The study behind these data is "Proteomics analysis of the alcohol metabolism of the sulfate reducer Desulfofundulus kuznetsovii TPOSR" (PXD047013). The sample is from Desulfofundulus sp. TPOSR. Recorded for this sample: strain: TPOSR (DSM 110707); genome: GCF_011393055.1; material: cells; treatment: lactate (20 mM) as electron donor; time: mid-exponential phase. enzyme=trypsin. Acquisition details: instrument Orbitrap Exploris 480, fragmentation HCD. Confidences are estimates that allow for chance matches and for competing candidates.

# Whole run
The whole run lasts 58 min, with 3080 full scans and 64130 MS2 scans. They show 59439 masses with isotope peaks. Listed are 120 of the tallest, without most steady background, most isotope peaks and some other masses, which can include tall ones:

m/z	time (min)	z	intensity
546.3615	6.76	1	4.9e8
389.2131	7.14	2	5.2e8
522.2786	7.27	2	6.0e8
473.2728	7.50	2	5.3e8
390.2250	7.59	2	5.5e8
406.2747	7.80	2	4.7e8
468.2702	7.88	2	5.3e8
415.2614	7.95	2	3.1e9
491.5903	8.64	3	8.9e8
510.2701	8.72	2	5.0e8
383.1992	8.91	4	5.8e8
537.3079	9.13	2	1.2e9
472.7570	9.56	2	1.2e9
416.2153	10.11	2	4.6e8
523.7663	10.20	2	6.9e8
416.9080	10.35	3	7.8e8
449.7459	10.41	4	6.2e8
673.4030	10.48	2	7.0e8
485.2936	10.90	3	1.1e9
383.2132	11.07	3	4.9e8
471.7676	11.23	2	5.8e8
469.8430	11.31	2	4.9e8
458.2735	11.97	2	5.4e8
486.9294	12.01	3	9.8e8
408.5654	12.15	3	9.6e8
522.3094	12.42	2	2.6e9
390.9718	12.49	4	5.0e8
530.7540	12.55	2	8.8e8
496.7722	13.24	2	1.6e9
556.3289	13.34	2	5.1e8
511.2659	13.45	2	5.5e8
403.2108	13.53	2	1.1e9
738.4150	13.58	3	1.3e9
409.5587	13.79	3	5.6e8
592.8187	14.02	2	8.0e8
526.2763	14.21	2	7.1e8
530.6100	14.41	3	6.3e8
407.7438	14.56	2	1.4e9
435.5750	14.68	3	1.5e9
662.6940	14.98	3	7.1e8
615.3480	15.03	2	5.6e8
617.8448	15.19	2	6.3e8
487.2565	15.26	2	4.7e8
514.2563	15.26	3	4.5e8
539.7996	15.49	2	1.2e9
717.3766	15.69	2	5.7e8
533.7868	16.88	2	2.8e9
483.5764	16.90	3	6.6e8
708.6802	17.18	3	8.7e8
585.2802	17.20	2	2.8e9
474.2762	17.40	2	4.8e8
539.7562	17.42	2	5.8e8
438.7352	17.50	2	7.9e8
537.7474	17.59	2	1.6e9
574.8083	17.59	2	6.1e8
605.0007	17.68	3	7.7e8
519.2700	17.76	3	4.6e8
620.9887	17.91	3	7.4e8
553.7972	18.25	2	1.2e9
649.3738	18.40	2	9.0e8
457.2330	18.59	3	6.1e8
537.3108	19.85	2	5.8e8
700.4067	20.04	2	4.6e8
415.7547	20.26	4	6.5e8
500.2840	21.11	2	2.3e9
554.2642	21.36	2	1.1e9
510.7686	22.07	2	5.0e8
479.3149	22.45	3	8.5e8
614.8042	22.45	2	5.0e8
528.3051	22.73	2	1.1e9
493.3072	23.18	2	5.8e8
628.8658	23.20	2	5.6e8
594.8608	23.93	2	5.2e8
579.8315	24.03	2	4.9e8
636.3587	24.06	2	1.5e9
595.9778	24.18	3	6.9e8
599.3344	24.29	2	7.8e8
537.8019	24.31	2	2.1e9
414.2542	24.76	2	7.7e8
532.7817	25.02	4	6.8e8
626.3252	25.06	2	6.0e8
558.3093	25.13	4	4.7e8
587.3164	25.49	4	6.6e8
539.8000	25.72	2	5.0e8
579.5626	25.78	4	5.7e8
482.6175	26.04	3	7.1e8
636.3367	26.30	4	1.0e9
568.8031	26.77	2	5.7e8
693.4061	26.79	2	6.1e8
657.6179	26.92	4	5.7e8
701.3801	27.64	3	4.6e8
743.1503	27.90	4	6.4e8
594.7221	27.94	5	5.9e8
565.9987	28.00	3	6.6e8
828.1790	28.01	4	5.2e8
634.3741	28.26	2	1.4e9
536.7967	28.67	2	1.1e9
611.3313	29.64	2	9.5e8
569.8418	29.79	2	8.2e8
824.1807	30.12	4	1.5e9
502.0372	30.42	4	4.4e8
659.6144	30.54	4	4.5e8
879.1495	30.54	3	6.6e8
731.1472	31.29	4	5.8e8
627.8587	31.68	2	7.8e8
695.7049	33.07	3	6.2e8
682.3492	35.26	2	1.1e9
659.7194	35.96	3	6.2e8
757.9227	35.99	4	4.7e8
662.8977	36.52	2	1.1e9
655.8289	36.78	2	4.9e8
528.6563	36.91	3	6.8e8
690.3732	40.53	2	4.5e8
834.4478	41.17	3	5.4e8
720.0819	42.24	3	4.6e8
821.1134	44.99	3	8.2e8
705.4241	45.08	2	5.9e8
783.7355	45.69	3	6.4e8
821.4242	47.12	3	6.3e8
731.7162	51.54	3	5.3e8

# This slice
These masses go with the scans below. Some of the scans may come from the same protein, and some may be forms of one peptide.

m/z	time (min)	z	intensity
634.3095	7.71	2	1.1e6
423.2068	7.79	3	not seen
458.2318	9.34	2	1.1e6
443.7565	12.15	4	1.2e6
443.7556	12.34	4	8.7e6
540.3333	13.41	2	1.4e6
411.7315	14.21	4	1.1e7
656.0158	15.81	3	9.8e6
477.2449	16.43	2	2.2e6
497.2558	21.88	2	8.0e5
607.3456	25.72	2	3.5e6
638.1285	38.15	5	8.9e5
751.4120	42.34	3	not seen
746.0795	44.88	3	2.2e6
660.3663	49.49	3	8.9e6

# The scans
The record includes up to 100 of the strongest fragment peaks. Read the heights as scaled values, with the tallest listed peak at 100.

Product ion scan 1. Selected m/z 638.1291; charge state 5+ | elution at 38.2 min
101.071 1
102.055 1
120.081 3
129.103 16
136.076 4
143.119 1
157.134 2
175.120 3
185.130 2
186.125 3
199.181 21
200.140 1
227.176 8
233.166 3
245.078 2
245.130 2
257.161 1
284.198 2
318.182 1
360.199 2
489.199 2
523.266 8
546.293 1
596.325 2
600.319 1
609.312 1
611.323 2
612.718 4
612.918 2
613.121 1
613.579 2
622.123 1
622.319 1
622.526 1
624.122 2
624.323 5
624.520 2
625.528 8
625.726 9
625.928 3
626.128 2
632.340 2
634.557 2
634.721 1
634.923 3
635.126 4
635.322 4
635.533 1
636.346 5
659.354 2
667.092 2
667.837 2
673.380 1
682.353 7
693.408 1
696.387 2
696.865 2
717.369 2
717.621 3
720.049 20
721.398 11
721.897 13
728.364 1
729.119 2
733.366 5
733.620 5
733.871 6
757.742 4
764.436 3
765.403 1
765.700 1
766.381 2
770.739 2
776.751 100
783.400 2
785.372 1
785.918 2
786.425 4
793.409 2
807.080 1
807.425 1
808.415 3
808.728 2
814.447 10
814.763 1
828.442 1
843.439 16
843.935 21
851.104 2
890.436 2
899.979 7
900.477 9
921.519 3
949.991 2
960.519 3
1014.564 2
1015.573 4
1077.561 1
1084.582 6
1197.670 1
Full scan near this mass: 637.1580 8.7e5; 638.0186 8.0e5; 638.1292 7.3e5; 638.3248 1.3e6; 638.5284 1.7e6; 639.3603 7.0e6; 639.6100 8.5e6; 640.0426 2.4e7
Assignments: none
Potential peptides: no confident match

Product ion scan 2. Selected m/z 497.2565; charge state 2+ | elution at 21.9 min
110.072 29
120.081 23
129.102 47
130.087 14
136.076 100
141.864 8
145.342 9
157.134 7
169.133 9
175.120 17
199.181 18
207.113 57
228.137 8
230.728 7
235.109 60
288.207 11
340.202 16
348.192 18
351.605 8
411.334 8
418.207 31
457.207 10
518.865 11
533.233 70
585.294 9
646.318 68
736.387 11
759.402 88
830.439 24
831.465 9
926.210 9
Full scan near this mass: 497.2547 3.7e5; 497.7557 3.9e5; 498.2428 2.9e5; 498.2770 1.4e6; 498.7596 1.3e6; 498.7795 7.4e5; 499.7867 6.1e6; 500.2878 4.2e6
Assignments: 175.120 (y1) | 418.207 (y4) | 533.233 (y5) | 646.318 (y6) | 759.402 (y7) | 830.439 (y8) | 235.109 (b2) | 348.192 (b3) | 207.113 (a2) | 136.076 (Y immonium)
Potential peptides:
#1 YALLDEGGR | very strong
Protein: Uncharacterized protein (SAMN02745219_00943, A0A1M6DJU8, Desulfofundulus thermosubterraneus)

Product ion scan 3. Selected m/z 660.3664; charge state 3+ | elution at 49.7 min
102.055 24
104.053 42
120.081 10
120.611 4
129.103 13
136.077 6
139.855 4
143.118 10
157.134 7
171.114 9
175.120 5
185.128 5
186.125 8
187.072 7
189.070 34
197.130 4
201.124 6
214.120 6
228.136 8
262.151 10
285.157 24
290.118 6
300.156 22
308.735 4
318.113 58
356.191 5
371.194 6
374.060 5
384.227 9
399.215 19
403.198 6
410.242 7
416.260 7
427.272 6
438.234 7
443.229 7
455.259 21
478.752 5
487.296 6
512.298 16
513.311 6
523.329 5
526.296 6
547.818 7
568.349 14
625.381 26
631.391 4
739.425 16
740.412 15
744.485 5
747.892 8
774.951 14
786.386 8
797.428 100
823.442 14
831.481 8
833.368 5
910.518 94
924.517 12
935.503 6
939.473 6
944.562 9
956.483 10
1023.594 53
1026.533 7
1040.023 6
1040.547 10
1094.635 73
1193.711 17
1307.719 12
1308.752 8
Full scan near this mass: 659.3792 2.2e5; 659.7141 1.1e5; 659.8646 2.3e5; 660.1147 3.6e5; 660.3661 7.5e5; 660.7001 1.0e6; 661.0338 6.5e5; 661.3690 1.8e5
Assignments: 175.120 (y1) | 262.151 (y2) | 399.215 (y3) | 512.298 (y4) | 625.381 (y5) | 740.412 (y6) | 797.428 (y7) | 910.518 (y8) | 1023.594 (y9) | 1094.635 (y10) | 547.818 (y10(2+)) | 1193.711 (y11) | 1307.719 (y12) | 739.425 (y14(2+)) | 774.951 (y15(2+)) | 831.481 (y16(2+)) | 924.517 (y18(2+)) | 189.070 (b2) | 318.113 (b3) | 786.386 (b8) | 956.483 (b10) | 939.473 (b10-NH3) | 290.118 (a3) | 143.118 (int(GL-CO)) | 157.134 (int(LA-CO)) | 171.114 (int(GL)) | 185.128 (int(LA)) | 186.125 (int(NV-CO)) | 187.072 (int(GQ[Deamidated])) | 214.120 (int(NV)) | 228.136 (int(LN)) | 285.157 (int(GLN)) | 300.156 (int(GQ[Deamidated]L)) | 356.191 (int(AGLN)) | 371.194 (int(GQ[Deamidated]LA)) | 384.227 (int(GLNV)) | 104.053 (M immonium)
Potential peptides:
#1 MGQ[Deamidated]LAGLNVAIIGDILHSR | very strong
Protein: Aspartate carbamoyltransferase (pyrB, A0A1M6BSZ0, Desulfofundulus thermosubterraneus)

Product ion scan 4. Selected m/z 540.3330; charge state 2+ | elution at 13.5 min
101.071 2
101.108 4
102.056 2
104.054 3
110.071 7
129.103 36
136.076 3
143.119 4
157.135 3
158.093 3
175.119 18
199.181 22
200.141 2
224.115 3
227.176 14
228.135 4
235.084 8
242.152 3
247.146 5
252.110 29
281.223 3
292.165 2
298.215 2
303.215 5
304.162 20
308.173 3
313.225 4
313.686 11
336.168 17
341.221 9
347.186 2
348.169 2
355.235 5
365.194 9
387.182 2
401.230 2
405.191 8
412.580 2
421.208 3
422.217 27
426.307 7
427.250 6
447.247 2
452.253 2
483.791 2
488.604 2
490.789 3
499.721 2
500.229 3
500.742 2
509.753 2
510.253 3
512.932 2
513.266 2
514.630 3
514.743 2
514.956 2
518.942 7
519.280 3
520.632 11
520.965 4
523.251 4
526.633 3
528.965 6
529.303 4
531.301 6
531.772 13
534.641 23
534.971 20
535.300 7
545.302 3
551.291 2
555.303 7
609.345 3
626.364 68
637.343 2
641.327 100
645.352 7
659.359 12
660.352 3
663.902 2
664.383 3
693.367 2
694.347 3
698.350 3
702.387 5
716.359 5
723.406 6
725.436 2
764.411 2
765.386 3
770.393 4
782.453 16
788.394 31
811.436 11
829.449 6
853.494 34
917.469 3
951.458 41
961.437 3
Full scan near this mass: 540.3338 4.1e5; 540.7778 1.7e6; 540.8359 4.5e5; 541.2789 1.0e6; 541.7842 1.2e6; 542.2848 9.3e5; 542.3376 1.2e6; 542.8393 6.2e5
Assignments: 175.119 (y1) | 303.215 (y2) | 626.364 (y5) | 313.686 (y5(2+)) | 725.436 (y6) | 782.453 (y7) | 853.494 (y8) | 427.250 (y8(2+)) | 483.791 (y9(2+)) | 227.176 (b2) | 298.215 (b3) | 355.235 (b4) | 158.093 (y1-NH3) | 609.345 (y5-NH3) | 199.181 (a2) | 228.135 (int(AGV)) | 242.152 (int(LAG)) | 341.221 (int(LAGV)) | 452.253 (int(PPEK)) | 101.108 (K immonium) | 102.056 (E immonium)
Potential peptides:
#1 LLAGVPPEKR | very strong
Protein: dITP/XTP pyrophosphatase (SAMN02745219_02466, A0A1M6IZW6, Desulfofundulus thermosubterraneus)

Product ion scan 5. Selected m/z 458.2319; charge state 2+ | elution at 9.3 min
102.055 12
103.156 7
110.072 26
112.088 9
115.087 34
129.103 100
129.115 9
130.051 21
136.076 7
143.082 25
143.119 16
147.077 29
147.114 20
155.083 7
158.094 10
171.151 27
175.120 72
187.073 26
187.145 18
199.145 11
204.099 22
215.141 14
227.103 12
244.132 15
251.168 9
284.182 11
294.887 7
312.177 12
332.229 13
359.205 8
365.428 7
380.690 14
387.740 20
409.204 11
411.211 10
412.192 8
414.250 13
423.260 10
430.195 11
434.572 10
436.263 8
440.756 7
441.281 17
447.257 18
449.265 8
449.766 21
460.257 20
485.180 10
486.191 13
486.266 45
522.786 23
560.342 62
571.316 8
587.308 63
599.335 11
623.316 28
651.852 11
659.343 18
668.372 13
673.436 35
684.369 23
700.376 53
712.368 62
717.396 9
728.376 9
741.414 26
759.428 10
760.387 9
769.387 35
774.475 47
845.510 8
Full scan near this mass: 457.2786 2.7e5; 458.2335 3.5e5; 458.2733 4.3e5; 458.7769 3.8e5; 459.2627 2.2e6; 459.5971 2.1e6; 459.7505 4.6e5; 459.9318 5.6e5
Assignments: none
Potential peptides: no peptide assigned
Part of the spectrum fits: AATLIDGKK (2+, m/z 458.78): 143.082 (b2) | 147.114 (y1) | 332.229 (y3) | 447.257 (y4) | 560.342 (y5) | 774.475 (y7) | 845.510 (y8)

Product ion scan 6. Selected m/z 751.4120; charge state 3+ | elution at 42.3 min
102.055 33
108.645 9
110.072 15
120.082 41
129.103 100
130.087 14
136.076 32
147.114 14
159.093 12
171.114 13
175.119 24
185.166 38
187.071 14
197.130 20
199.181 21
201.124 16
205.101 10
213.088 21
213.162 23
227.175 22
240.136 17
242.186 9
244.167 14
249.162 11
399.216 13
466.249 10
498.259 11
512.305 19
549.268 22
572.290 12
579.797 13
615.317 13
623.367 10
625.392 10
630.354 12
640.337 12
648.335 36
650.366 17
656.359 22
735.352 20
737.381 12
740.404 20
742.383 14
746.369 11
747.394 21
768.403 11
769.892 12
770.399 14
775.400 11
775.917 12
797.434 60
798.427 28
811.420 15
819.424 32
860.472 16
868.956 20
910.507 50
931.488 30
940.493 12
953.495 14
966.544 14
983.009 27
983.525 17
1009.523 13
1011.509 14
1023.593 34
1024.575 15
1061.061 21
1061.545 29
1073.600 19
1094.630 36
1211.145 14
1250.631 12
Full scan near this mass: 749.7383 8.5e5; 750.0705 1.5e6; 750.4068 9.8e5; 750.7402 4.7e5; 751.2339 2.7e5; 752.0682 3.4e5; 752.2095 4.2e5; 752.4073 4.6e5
Compared with scan 3, the neutral mass is about 273.14 Da heavier. Shared peaks include that scan's y1, y3, y6, y7, y8, y9 and y10.
Assignments: 175.119 (y1) | 399.216 (y3) | 740.404 (y6) | 797.434 (y7) | 910.507 (y8) | 1023.593 (y9) | 512.305 (y9(2+)) | 1094.630 (y10) | 579.797 (b11(2+)) | 615.317 (b12(2+)) | 240.136 (b2-H2O) | 102.055 (a1) | 110.072 (H immonium)
Potential peptides:
#1 EKM[Oxidation]GQLAGLN[Deamidated]VAIIGDILHSR | weak
#2 EKM[Oxidation]GQ[Deamidated]LAGLNVAIIGDILHSR | very weak
Protein: Aspartate carbamoyltransferase (pyrB, A0A1M6BSZ0, Desulfofundulus thermosubterraneus), if the peptide is right

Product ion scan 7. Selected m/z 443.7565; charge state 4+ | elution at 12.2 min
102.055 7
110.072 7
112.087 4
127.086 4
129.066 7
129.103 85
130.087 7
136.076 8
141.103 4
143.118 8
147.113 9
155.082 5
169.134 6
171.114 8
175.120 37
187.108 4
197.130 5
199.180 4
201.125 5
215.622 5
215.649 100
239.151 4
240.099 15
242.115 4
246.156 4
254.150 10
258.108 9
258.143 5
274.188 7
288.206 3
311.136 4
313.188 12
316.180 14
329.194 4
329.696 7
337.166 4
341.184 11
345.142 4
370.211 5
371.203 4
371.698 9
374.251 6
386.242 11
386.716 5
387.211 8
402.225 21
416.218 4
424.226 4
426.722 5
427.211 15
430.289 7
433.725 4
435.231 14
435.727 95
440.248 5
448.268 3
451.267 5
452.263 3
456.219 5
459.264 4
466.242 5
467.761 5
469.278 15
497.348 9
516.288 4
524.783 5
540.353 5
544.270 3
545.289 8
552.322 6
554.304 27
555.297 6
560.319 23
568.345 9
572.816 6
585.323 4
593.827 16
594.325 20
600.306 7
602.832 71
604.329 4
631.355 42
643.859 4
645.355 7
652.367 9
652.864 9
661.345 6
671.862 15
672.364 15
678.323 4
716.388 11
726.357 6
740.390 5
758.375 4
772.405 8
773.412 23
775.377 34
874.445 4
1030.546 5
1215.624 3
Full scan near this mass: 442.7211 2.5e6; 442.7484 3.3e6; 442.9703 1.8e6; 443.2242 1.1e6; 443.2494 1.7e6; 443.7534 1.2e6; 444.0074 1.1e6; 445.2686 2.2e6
Assignments: 175.120 (y1) | 430.289 (y3) | 215.649 (y3(2+)) | 448.268 (y7(2+)) | 554.304 (y9(2+)) | 602.832 (y10(2+)) | 402.225 (y10(3+)) | 652.367 (y11(2+)) | 370.211 (b4) | 469.278 (b5) | 568.345 (b6) | 671.862 (b13(2+)) | 593.827 (y10-H2O(2+)) | 594.325 (y10-NH3(2+)) | 643.859 (y11-NH3(2+)) | 451.267 (b5-H2O) | 540.353 (a6) | 242.115 (int(SGP)) | 254.150 (int(GPV)) | 341.184 (int(SGPV)) | 371.203 (int(DVR)) | 466.242 (int(PPDR)) | 678.323 (int(PDRPPD)) | 112.087 (R-NH3 immonium) | 652.864 (y11(2+) isotope) | 672.364 (b13(2+) isotope)
Potential peptides:
#1 KSGPVVPPDRPPDVRR | strong
Protein: Transcription termination factor Rho (rho, A0A1M6KCL8, Desulfofundulus thermosubterraneus)

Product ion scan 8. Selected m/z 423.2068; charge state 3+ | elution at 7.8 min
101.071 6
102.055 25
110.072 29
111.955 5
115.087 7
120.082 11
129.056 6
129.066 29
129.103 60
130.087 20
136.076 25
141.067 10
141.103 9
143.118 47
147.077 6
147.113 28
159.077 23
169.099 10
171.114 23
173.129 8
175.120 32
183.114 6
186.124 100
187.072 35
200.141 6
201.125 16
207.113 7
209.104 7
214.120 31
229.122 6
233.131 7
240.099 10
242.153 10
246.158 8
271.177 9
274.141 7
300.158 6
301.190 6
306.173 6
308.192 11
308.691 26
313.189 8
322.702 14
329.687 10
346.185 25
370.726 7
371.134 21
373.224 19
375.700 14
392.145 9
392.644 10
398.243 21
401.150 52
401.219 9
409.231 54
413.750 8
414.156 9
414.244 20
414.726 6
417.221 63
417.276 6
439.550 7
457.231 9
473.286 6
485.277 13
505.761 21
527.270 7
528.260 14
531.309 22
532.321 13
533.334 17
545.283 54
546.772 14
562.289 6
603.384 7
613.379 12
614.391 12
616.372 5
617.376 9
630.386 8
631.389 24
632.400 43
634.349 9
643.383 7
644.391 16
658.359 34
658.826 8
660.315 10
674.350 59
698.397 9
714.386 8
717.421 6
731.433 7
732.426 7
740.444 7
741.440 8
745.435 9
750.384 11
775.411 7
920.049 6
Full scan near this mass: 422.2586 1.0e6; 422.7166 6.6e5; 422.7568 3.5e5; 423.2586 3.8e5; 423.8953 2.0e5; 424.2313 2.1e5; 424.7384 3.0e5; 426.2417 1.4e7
Assignments: 147.113 (y1) | 301.190 (y3) | 398.243 (y4) | 485.277 (y5) | 750.384 (y7) | 375.700 (y7(2+)) | 457.231 (y8(2+)) | 505.761 (y9(2+)) | 129.103 (y1-H2O) | 130.087 (y1-NH3) | 186.124 (y2-H2O) | 240.099 (b2-H2O) | 102.055 (a1) | 101.071 (Q immonium) | 110.072 (H immonium) | 136.076 (Y immonium)
Potential peptides:
#1 EQPYHQSPPGK | strong
Protein: Cell division protein FtsL (ftsL, A0A1M6CBY9, Desulfofundulus thermosubterraneus)

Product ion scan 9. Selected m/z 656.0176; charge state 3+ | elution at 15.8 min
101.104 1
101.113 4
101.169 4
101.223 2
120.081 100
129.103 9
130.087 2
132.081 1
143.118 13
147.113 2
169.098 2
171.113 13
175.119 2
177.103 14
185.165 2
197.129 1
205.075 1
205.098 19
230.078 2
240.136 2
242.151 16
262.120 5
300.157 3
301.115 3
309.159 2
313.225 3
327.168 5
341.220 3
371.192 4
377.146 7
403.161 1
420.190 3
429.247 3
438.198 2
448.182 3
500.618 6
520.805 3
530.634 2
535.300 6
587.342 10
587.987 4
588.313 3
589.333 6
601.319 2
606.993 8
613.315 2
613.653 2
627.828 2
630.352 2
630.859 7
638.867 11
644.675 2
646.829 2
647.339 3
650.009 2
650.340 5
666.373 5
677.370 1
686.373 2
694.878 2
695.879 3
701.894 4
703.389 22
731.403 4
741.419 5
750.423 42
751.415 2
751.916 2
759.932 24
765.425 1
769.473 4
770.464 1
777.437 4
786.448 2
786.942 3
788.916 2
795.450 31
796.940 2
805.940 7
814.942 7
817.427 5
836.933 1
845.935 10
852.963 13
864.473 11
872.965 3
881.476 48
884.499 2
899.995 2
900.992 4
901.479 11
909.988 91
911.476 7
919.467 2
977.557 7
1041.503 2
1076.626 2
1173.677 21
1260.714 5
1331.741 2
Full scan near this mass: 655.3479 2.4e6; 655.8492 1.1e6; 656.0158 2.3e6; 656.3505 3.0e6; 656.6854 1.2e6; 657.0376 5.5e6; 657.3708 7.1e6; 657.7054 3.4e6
Assignments: 147.113 (y1) | 429.247 (y4) | 769.473 (y7) | 884.499 (y8) | 520.805 (y9(2+)) | 589.333 (y10(2+)) | 638.867 (y11(2+)) | 703.389 (y12(2+)) | 759.932 (y13(2+)) | 795.450 (y14(2+)) | 852.963 (y15(2+)) | 881.476 (y16(2+)) | 587.987 (y16(3+)) | 909.988 (y17(2+)) | 606.993 (y17(3+)) | 205.098 (b2) | 262.120 (b3) | 377.146 (b4) | 448.182 (b5) | 129.103 (y1-H2O) | 130.087 (y1-NH3) | 630.352 (y11-NH3(2+)) | 694.878 (y12-NH3(2+)) | 751.415 (y13-NH3(2+)) | 786.448 (y14-H2O(2+)) | 786.942 (y14-NH3(2+)) | 872.965 (y16-NH3(2+)) | 901.479 (y17-NH3(2+)) | 177.103 (a2) | 420.190 (a5) | 650.009 (parent-H2O(3+)) | 650.340 (parent-NH3(3+)) | 230.078 (int(GGD)) | 300.157 (int(DAL)) | 301.115 (int(GGDA)) | 120.081 (F immonium) | 751.916 (y13-NH3(2+) isotope)
Potential peptides:
#1 FGGDALEVHRDAIRPGQK | very strong
Protein: Adenine phosphoribosyltransferase (apt, A0A1M6LXN9, Desulfofundulus thermosubterraneus)

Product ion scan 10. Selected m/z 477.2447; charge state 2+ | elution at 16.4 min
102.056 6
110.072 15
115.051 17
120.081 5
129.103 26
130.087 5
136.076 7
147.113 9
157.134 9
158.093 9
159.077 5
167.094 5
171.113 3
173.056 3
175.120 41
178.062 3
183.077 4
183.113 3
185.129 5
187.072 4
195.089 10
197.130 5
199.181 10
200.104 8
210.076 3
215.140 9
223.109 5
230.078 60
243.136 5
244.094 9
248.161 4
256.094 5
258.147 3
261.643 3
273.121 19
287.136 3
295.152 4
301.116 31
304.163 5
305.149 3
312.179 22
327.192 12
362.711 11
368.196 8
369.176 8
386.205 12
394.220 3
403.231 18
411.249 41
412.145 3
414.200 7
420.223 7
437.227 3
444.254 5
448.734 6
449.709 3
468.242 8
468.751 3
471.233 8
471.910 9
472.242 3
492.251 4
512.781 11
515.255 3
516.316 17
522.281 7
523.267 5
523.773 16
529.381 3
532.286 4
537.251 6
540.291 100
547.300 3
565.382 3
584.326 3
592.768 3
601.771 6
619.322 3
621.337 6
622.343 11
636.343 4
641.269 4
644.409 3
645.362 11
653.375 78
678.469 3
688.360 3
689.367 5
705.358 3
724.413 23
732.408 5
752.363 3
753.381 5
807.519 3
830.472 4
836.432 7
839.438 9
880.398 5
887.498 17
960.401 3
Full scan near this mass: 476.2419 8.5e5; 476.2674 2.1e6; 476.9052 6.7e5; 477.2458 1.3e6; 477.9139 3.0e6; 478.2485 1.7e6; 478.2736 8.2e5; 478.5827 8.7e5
Assignments: 175.120 (y1) | 312.179 (y2) | 411.249 (y3) | 540.291 (y4) | 653.375 (y5) | 327.192 (y5(2+)) | 724.413 (y6) | 362.711 (y6(2+)) | 839.438 (y7) | 420.223 (y7(2+)) | 448.734 (y8(2+)) | 115.051 (b2) | 230.078 (b3) | 301.116 (b4) | 414.200 (b5) | 158.093 (y1-NH3) | 295.152 (y2-NH3) | 394.220 (y3-NH3) | 522.281 (y4-H2O) | 523.267 (y4-NH3) | 261.643 (y4-H2O(2+)) | 636.343 (y5-NH3) | 273.121 (a4) | 386.205 (a5) | 468.242 (parent-H2O(2+)) | 157.134 (int(AL-CO)) | 159.077 (int(DA-CO)) | 173.056 (int(GD)) | 185.129 (int(AL)) | 187.072 (int(DA)) | 215.140 (int(LE-CO)) | 243.136 (int(LE)) | 244.094 (int(GDA)) | 102.056 (E immonium) | 110.072 (H immonium)
Potential peptides:
#1 GGDALEVHR | very strong
Protein: Adenine phosphoribosyltransferase (apt, A0A1M6LXN9, Desulfofundulus thermosubterraneus)

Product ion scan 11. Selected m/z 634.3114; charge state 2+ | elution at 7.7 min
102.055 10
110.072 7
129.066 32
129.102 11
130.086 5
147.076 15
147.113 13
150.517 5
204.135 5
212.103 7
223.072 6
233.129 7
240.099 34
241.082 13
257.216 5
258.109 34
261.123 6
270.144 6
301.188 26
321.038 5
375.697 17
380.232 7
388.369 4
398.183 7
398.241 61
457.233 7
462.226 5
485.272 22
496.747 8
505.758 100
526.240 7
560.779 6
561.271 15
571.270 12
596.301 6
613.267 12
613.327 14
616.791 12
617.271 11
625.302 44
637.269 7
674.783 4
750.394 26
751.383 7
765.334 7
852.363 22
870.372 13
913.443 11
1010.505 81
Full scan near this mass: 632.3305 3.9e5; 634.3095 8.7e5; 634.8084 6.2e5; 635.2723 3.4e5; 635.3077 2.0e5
Same neutral mass as scan 8, at another charge and at about the same time. The peaks in common include that scan's y1, y3, y4, y5, y7, y7(2+), y8(2+) and y9(2+).
Assignments: 147.113 (y1) | 204.135 (y2) | 301.188 (y3) | 398.241 (y4) | 485.272 (y5) | 613.327 (y6) | 750.394 (y7) | 375.697 (y7(2+)) | 913.443 (y8) | 457.233 (y8(2+)) | 1010.505 (y9) | 505.758 (y9(2+)) | 258.109 (b2) | 870.372 (b7) | 129.102 (y1-H2O) | 130.086 (y1-NH3) | 380.232 (y4-H2O) | 596.301 (y6-NH3) | 496.747 (y9-H2O(2+)) | 560.779 (y10-H2O(2+)) | 561.271 (y10-NH3(2+)) | 240.099 (b2-H2O) | 241.082 (b2-NH3) | 637.269 (b5-H2O) | 765.334 (b6-H2O) | 852.363 (b7-H2O) | 102.055 (a1) | 625.302 (parent-H2O(2+)) | 233.129 (int(PY-CO)) | 261.123 (int(PY)) | 398.183 (int(PYH)) | 526.240 (int(QPYH)) | 110.072 (H immonium)
Potential peptides:
#1 EQPYHQSPPGK | very strong
Protein: Cell division protein FtsL (ftsL, A0A1M6CBY9, Desulfofundulus thermosubterraneus)

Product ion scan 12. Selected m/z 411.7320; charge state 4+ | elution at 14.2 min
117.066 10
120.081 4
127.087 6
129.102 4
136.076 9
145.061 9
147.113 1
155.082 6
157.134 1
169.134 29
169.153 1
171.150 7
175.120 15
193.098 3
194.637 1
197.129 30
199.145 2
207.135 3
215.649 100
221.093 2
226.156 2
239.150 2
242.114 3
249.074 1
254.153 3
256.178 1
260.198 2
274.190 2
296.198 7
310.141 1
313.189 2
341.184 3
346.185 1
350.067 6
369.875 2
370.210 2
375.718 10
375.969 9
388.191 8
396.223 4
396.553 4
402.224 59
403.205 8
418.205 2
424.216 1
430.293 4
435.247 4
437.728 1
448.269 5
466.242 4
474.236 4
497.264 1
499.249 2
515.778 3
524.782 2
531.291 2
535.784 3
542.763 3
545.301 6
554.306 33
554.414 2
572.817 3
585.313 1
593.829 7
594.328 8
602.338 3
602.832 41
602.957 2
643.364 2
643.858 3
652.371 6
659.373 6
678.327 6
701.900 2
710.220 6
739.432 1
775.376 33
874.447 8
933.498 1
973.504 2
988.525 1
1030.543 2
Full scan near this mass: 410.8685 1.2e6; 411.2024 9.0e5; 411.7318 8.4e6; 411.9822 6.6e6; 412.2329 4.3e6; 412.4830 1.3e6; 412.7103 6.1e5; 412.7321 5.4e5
Compared with scan 7, the neutral mass is about 128.10 Da lighter. Shared peaks include that scan's y1, y3, y3(2+), y7(2+), y9(2+), y10(2+), y10(3+) and y11(2+). Moved by the same mass: scan 7's b4 to 242.114 (b3 here), b5 to 341.184 (b4 here).
Assignments: 175.120 (y1) | 430.293 (y3) | 215.649 (y3(2+)) | 739.432 (y6) | 448.269 (y7(2+)) | 554.306 (y9(2+)) | 369.875 (y9(3+)) | 602.832 (y10(2+)) | 402.224 (y10(3+)) | 652.371 (y11(2+)) | 435.247 (y11(3+)) | 701.900 (y12(2+)) | 375.718 (y13(4+)) | 145.061 (b2) | 242.114 (b3) | 341.184 (b4) | 207.135 (y3-NH3(2+)) | 497.264 (y8-NH3(2+)) | 545.301 (y9-H2O(2+)) | 593.829 (y10-H2O(2+)) | 643.364 (y11-H2O(2+)) | 643.858 (y11-NH3(2+)) | 117.066 (a2) | 313.189 (a4) | 127.087 (int(GP-CO)) | 155.082 (int(GP)) | 169.134 (int(PV-CO)) | 171.150 (int(VV-CO)) | 197.129 (int(PV)) | 199.145 (int(VV)) | 254.153 (int(GPV)) | 256.178 (int(VR)) | 296.198 (int(PVV)) | 310.141 (int(PPD)) | 466.242 (int(PPDR)) | 678.327 (int(PDRPPD)) | 370.210 (y9(3+) isotope) | 375.969 (y13(4+) isotope) | 594.328 (y10-H2O(2+) isotope)
Potential peptides:
#1 SGPVVPPDRPPDVRR | very strong
Protein: Transcription termination factor Rho (rho, A0A1M6KCL8, Desulfofundulus thermosubterraneus)

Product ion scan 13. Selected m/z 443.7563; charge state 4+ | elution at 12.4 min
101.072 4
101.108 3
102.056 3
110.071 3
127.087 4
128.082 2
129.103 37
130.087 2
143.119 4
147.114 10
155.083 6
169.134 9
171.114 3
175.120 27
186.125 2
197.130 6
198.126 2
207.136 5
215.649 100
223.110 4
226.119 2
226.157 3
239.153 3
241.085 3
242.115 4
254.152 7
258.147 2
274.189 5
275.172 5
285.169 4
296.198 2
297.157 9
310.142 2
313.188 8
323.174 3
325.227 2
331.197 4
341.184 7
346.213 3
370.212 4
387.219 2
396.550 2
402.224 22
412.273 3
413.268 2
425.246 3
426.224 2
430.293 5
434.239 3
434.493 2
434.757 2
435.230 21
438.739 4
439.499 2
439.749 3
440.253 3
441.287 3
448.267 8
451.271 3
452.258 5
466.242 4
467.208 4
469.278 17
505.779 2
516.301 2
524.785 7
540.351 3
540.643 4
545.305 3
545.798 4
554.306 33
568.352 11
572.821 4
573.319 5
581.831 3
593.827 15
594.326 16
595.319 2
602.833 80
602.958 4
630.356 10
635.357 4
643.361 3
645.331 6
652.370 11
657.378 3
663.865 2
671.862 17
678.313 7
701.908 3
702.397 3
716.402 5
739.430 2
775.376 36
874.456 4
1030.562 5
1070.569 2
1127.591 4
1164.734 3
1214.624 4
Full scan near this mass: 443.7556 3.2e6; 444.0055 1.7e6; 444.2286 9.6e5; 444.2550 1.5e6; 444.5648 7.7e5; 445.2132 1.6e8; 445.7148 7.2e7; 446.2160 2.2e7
Same precursor as scan 7 and at about the same time. Shared peaks include scan 7's y1, y3, y3(2+), y7(2+), y9(2+), y10(2+), y10(3+) and y11(2+).
Assignments: 175.120 (y1) | 430.293 (y3) | 215.649 (y3(2+)) | 739.430 (y6) | 448.267 (y7(2+)) | 505.779 (y8(2+)) | 554.306 (y9(2+)) | 602.833 (y10(2+)) | 402.224 (y10(3+)) | 652.370 (y11(2+)) | 701.908 (y12(2+)) | 370.212 (b4) | 469.278 (b5) | 568.352 (b6) | 671.862 (b13(2+)) | 413.268 (y3-NH3) | 207.136 (y3-NH3(2+)) | 439.749 (y7-NH3(2+)) | 545.798 (y9-NH3(2+)) | 593.827 (y10-H2O(2+)) | 594.326 (y10-NH3(2+)) | 643.361 (y11-H2O(2+)) | 198.126 (b2-H2O) | 451.271 (b5-H2O) | 452.258 (b5-NH3) | 101.108 (a1) | 441.287 (a5) | 540.351 (a6) | 439.499 (parent-NH3(4+)) | 127.087 (int(GP-CO)) | 155.083 (int(GP)) | 169.134 (int(PV-CO)) | 197.130 (int(PV)) | 242.115 (int(SGP)) | 254.152 (int(GPV)) | 296.198 (int(PVV)) | 310.142 (int(PPD)) | 341.184 (int(SGPV)) | 466.242 (int(PPDR)) | 440.253 (y7-NH3(2+) isotope)
Potential peptides:
#1 KSGPVVPPDRPPDVRR | very strong
Protein: Transcription termination factor Rho (rho, A0A1M6KCL8, Desulfofundulus thermosubterraneus)

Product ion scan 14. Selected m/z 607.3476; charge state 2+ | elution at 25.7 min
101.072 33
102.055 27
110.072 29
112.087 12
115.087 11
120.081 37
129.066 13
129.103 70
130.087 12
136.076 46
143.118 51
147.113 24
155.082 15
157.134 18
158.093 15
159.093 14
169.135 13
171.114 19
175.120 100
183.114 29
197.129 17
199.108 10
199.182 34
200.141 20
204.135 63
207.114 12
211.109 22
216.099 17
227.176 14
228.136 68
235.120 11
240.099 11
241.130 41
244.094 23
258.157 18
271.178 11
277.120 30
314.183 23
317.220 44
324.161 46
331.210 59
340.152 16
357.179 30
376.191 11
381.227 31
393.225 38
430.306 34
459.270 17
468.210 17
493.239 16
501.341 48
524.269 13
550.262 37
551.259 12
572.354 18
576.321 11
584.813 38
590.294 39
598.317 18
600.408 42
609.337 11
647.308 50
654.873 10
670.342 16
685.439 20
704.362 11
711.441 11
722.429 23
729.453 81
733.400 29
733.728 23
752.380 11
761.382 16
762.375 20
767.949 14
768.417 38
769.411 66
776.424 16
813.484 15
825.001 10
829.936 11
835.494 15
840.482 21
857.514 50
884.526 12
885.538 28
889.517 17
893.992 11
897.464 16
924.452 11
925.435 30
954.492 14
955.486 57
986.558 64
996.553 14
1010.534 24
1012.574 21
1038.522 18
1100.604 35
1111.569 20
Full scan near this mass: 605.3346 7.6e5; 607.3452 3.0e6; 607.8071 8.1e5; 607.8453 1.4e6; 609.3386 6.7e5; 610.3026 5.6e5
Assignments: 147.113 (y1) | 204.135 (y2) | 317.220 (y3) | 430.306 (y4) | 501.341 (y5) | 600.408 (y6) | 729.453 (y7) | 857.514 (y8) | 986.558 (y9) | 1100.604 (y10) | 228.136 (b2) | 357.179 (b3) | 897.464 (b8) | 129.103 (y1-H2O) | 130.087 (y1-NH3) | 711.441 (y7-H2O) | 840.482 (y8-NH3) | 211.109 (b2-NH3) | 340.152 (b3-NH3) | 468.210 (b4-NH3) | 200.141 (a2) | 101.072 (Q immonium) | 102.055 (E immonium)
Potential peptides:
#1 LNEQEVALLGK | very strong
Protein: Uncharacterized protein (SAMN02745219_00943, A0A1M6DJU8, Desulfofundulus thermosubterraneus)

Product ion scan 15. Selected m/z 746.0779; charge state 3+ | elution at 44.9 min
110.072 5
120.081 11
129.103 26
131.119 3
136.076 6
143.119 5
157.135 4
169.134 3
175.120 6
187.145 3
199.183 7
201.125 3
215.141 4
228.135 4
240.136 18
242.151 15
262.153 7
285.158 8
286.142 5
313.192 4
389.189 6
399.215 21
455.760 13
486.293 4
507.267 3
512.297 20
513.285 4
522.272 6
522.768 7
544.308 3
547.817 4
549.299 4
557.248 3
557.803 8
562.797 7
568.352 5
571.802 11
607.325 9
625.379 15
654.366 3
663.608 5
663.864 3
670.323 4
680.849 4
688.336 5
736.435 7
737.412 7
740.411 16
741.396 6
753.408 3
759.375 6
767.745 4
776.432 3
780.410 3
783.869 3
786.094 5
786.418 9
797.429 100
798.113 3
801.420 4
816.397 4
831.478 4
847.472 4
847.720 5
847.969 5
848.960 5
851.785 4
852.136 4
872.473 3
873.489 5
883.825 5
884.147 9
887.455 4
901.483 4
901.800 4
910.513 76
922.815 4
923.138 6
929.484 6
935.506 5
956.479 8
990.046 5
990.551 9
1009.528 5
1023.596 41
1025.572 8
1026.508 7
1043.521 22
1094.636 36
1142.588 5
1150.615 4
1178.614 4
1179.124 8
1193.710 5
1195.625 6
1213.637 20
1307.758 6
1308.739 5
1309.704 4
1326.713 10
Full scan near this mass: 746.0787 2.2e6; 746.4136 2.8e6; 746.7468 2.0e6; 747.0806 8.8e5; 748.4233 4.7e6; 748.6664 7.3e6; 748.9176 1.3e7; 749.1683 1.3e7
Relative to scan 3, the neutral mass is about 257.13 Da heavier. Shared peaks include that scan's y6, y7, y8, y9, y10, y10(2+), y11 and y16(2+). Moved by the same mass: scan 3's b8 to 1043.521 (b10 here), b10 to 1213.637 (b12 here).
Assignments: 175.120 (y1) | 262.153 (y2) | 399.215 (y3) | 512.297 (y4) | 625.379 (y5) | 313.192 (y5(2+)) | 740.411 (y6) | 797.429 (y7) | 910.513 (y8) | 455.760 (y8(2+)) | 1023.596 (y9) | 1094.636 (y10) | 547.817 (y10(2+)) | 1193.710 (y11) | 1307.758 (y12) | 654.366 (y12(2+)) | 831.478 (y16(2+)) | 990.046 (y19(2+)) | 389.189 (b3) | 688.336 (b6) | 759.375 (b7) | 816.397 (b8) | 929.484 (b9) | 1043.521 (b10) | 522.272 (b10(2+)) | 1142.588 (b11) | 571.802 (b11(2+)) | 1213.637 (b12) | 607.325 (b12(2+)) | 1326.713 (b13) | 663.864 (b13(2+)) | 780.410 (y7-NH3) | 240.136 (b2-H2O) | 557.248 (b5-H2O) | 670.323 (b6-H2O) | 1026.508 (b10-NH3) | 562.797 (b11-H2O(2+)) | 1195.625 (b12-H2O) | 1309.704 (b13-NH3) | 901.483 (a9) | 228.135 (int(LN)) | 242.151 (int(LAG)) | 285.158 (int(GLN)) | 286.142 (int(IGD)) | 110.072 (H immonium) | 990.551 (y19(2+) isotope)
Potential peptides:
#1 EKMGQ[Deamidated]LAGLNVAIIGDILHSR | strong
Protein: Aspartate carbamoyltransferase (pyrB, A0A1M6BSZ0, Desulfofundulus thermosubterraneus)

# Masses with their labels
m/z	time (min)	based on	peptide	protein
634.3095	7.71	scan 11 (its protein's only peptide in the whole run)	EQPYHQSPPGK	ftsL (rests on one peptide)
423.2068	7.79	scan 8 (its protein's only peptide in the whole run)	EQPYHQSPPGK	ftsL (rests on one peptide)
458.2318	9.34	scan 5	unassigned	-
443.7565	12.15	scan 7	KSGPVVPPDRPPDVRR	rho
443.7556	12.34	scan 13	KSGPVVPPDRPPDVRR	rho
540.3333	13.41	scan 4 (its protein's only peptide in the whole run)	LLAGVPPEKR	dITP/XTP pyrophosphatase (A0A1M6IZW6) (rests on one peptide)
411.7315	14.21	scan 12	SGPVVPPDRPPDVRR	rho
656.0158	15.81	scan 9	FGGDALEVHRDAIRPGQK	apt
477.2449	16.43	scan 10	GGDALEVHR	apt
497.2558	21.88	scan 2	YALLDEGGR	Uncharacterized protein (A0A1M6DJU8)
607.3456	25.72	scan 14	LNEQEVALLGK	Uncharacterized protein (A0A1M6DJU8)
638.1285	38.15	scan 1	unassigned	-
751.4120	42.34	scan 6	EKM[Oxidation]GQLAGLN[Deamidated]VAIIGDILHSR (uncertain)	pyrB, if the peptide is right
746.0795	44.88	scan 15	EKMGQ[Deamidated]LAGLNVAIIGDILHSR	pyrB
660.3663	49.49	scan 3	MGQ[Deamidated]LAGLNVAIIGDILHSR	pyrB

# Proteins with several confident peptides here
- Scans 2 and 14: 2 peptides of Uncharacterized protein (SAMN02745219_00943, A0A1M6DJU8, Desulfofundulus thermosubterraneus). These scans cover residues 15-25 and 57-65 of its 143 residues.
- Scans 3 and 15: 2 peptides of Aspartate carbamoyltransferase (pyrB, A0A1M6BSZ0, Desulfofundulus thermosubterraneus). These scans cover residues 150-170 of its 311 residues. Scan 6 may belong here too.
- Scans 7, 12 and 13: 2 peptides of Transcription termination factor Rho (rho, A0A1M6KCL8, Desulfofundulus thermosubterraneus). These scans cover residues 406-421 of its 428 residues.
- Scans 9 and 10: 2 peptides of Adenine phosphoribosyltransferase (apt, A0A1M6LXN9, Desulfofundulus thermosubterraneus). These scans cover residues 96-113 of its 172 residues.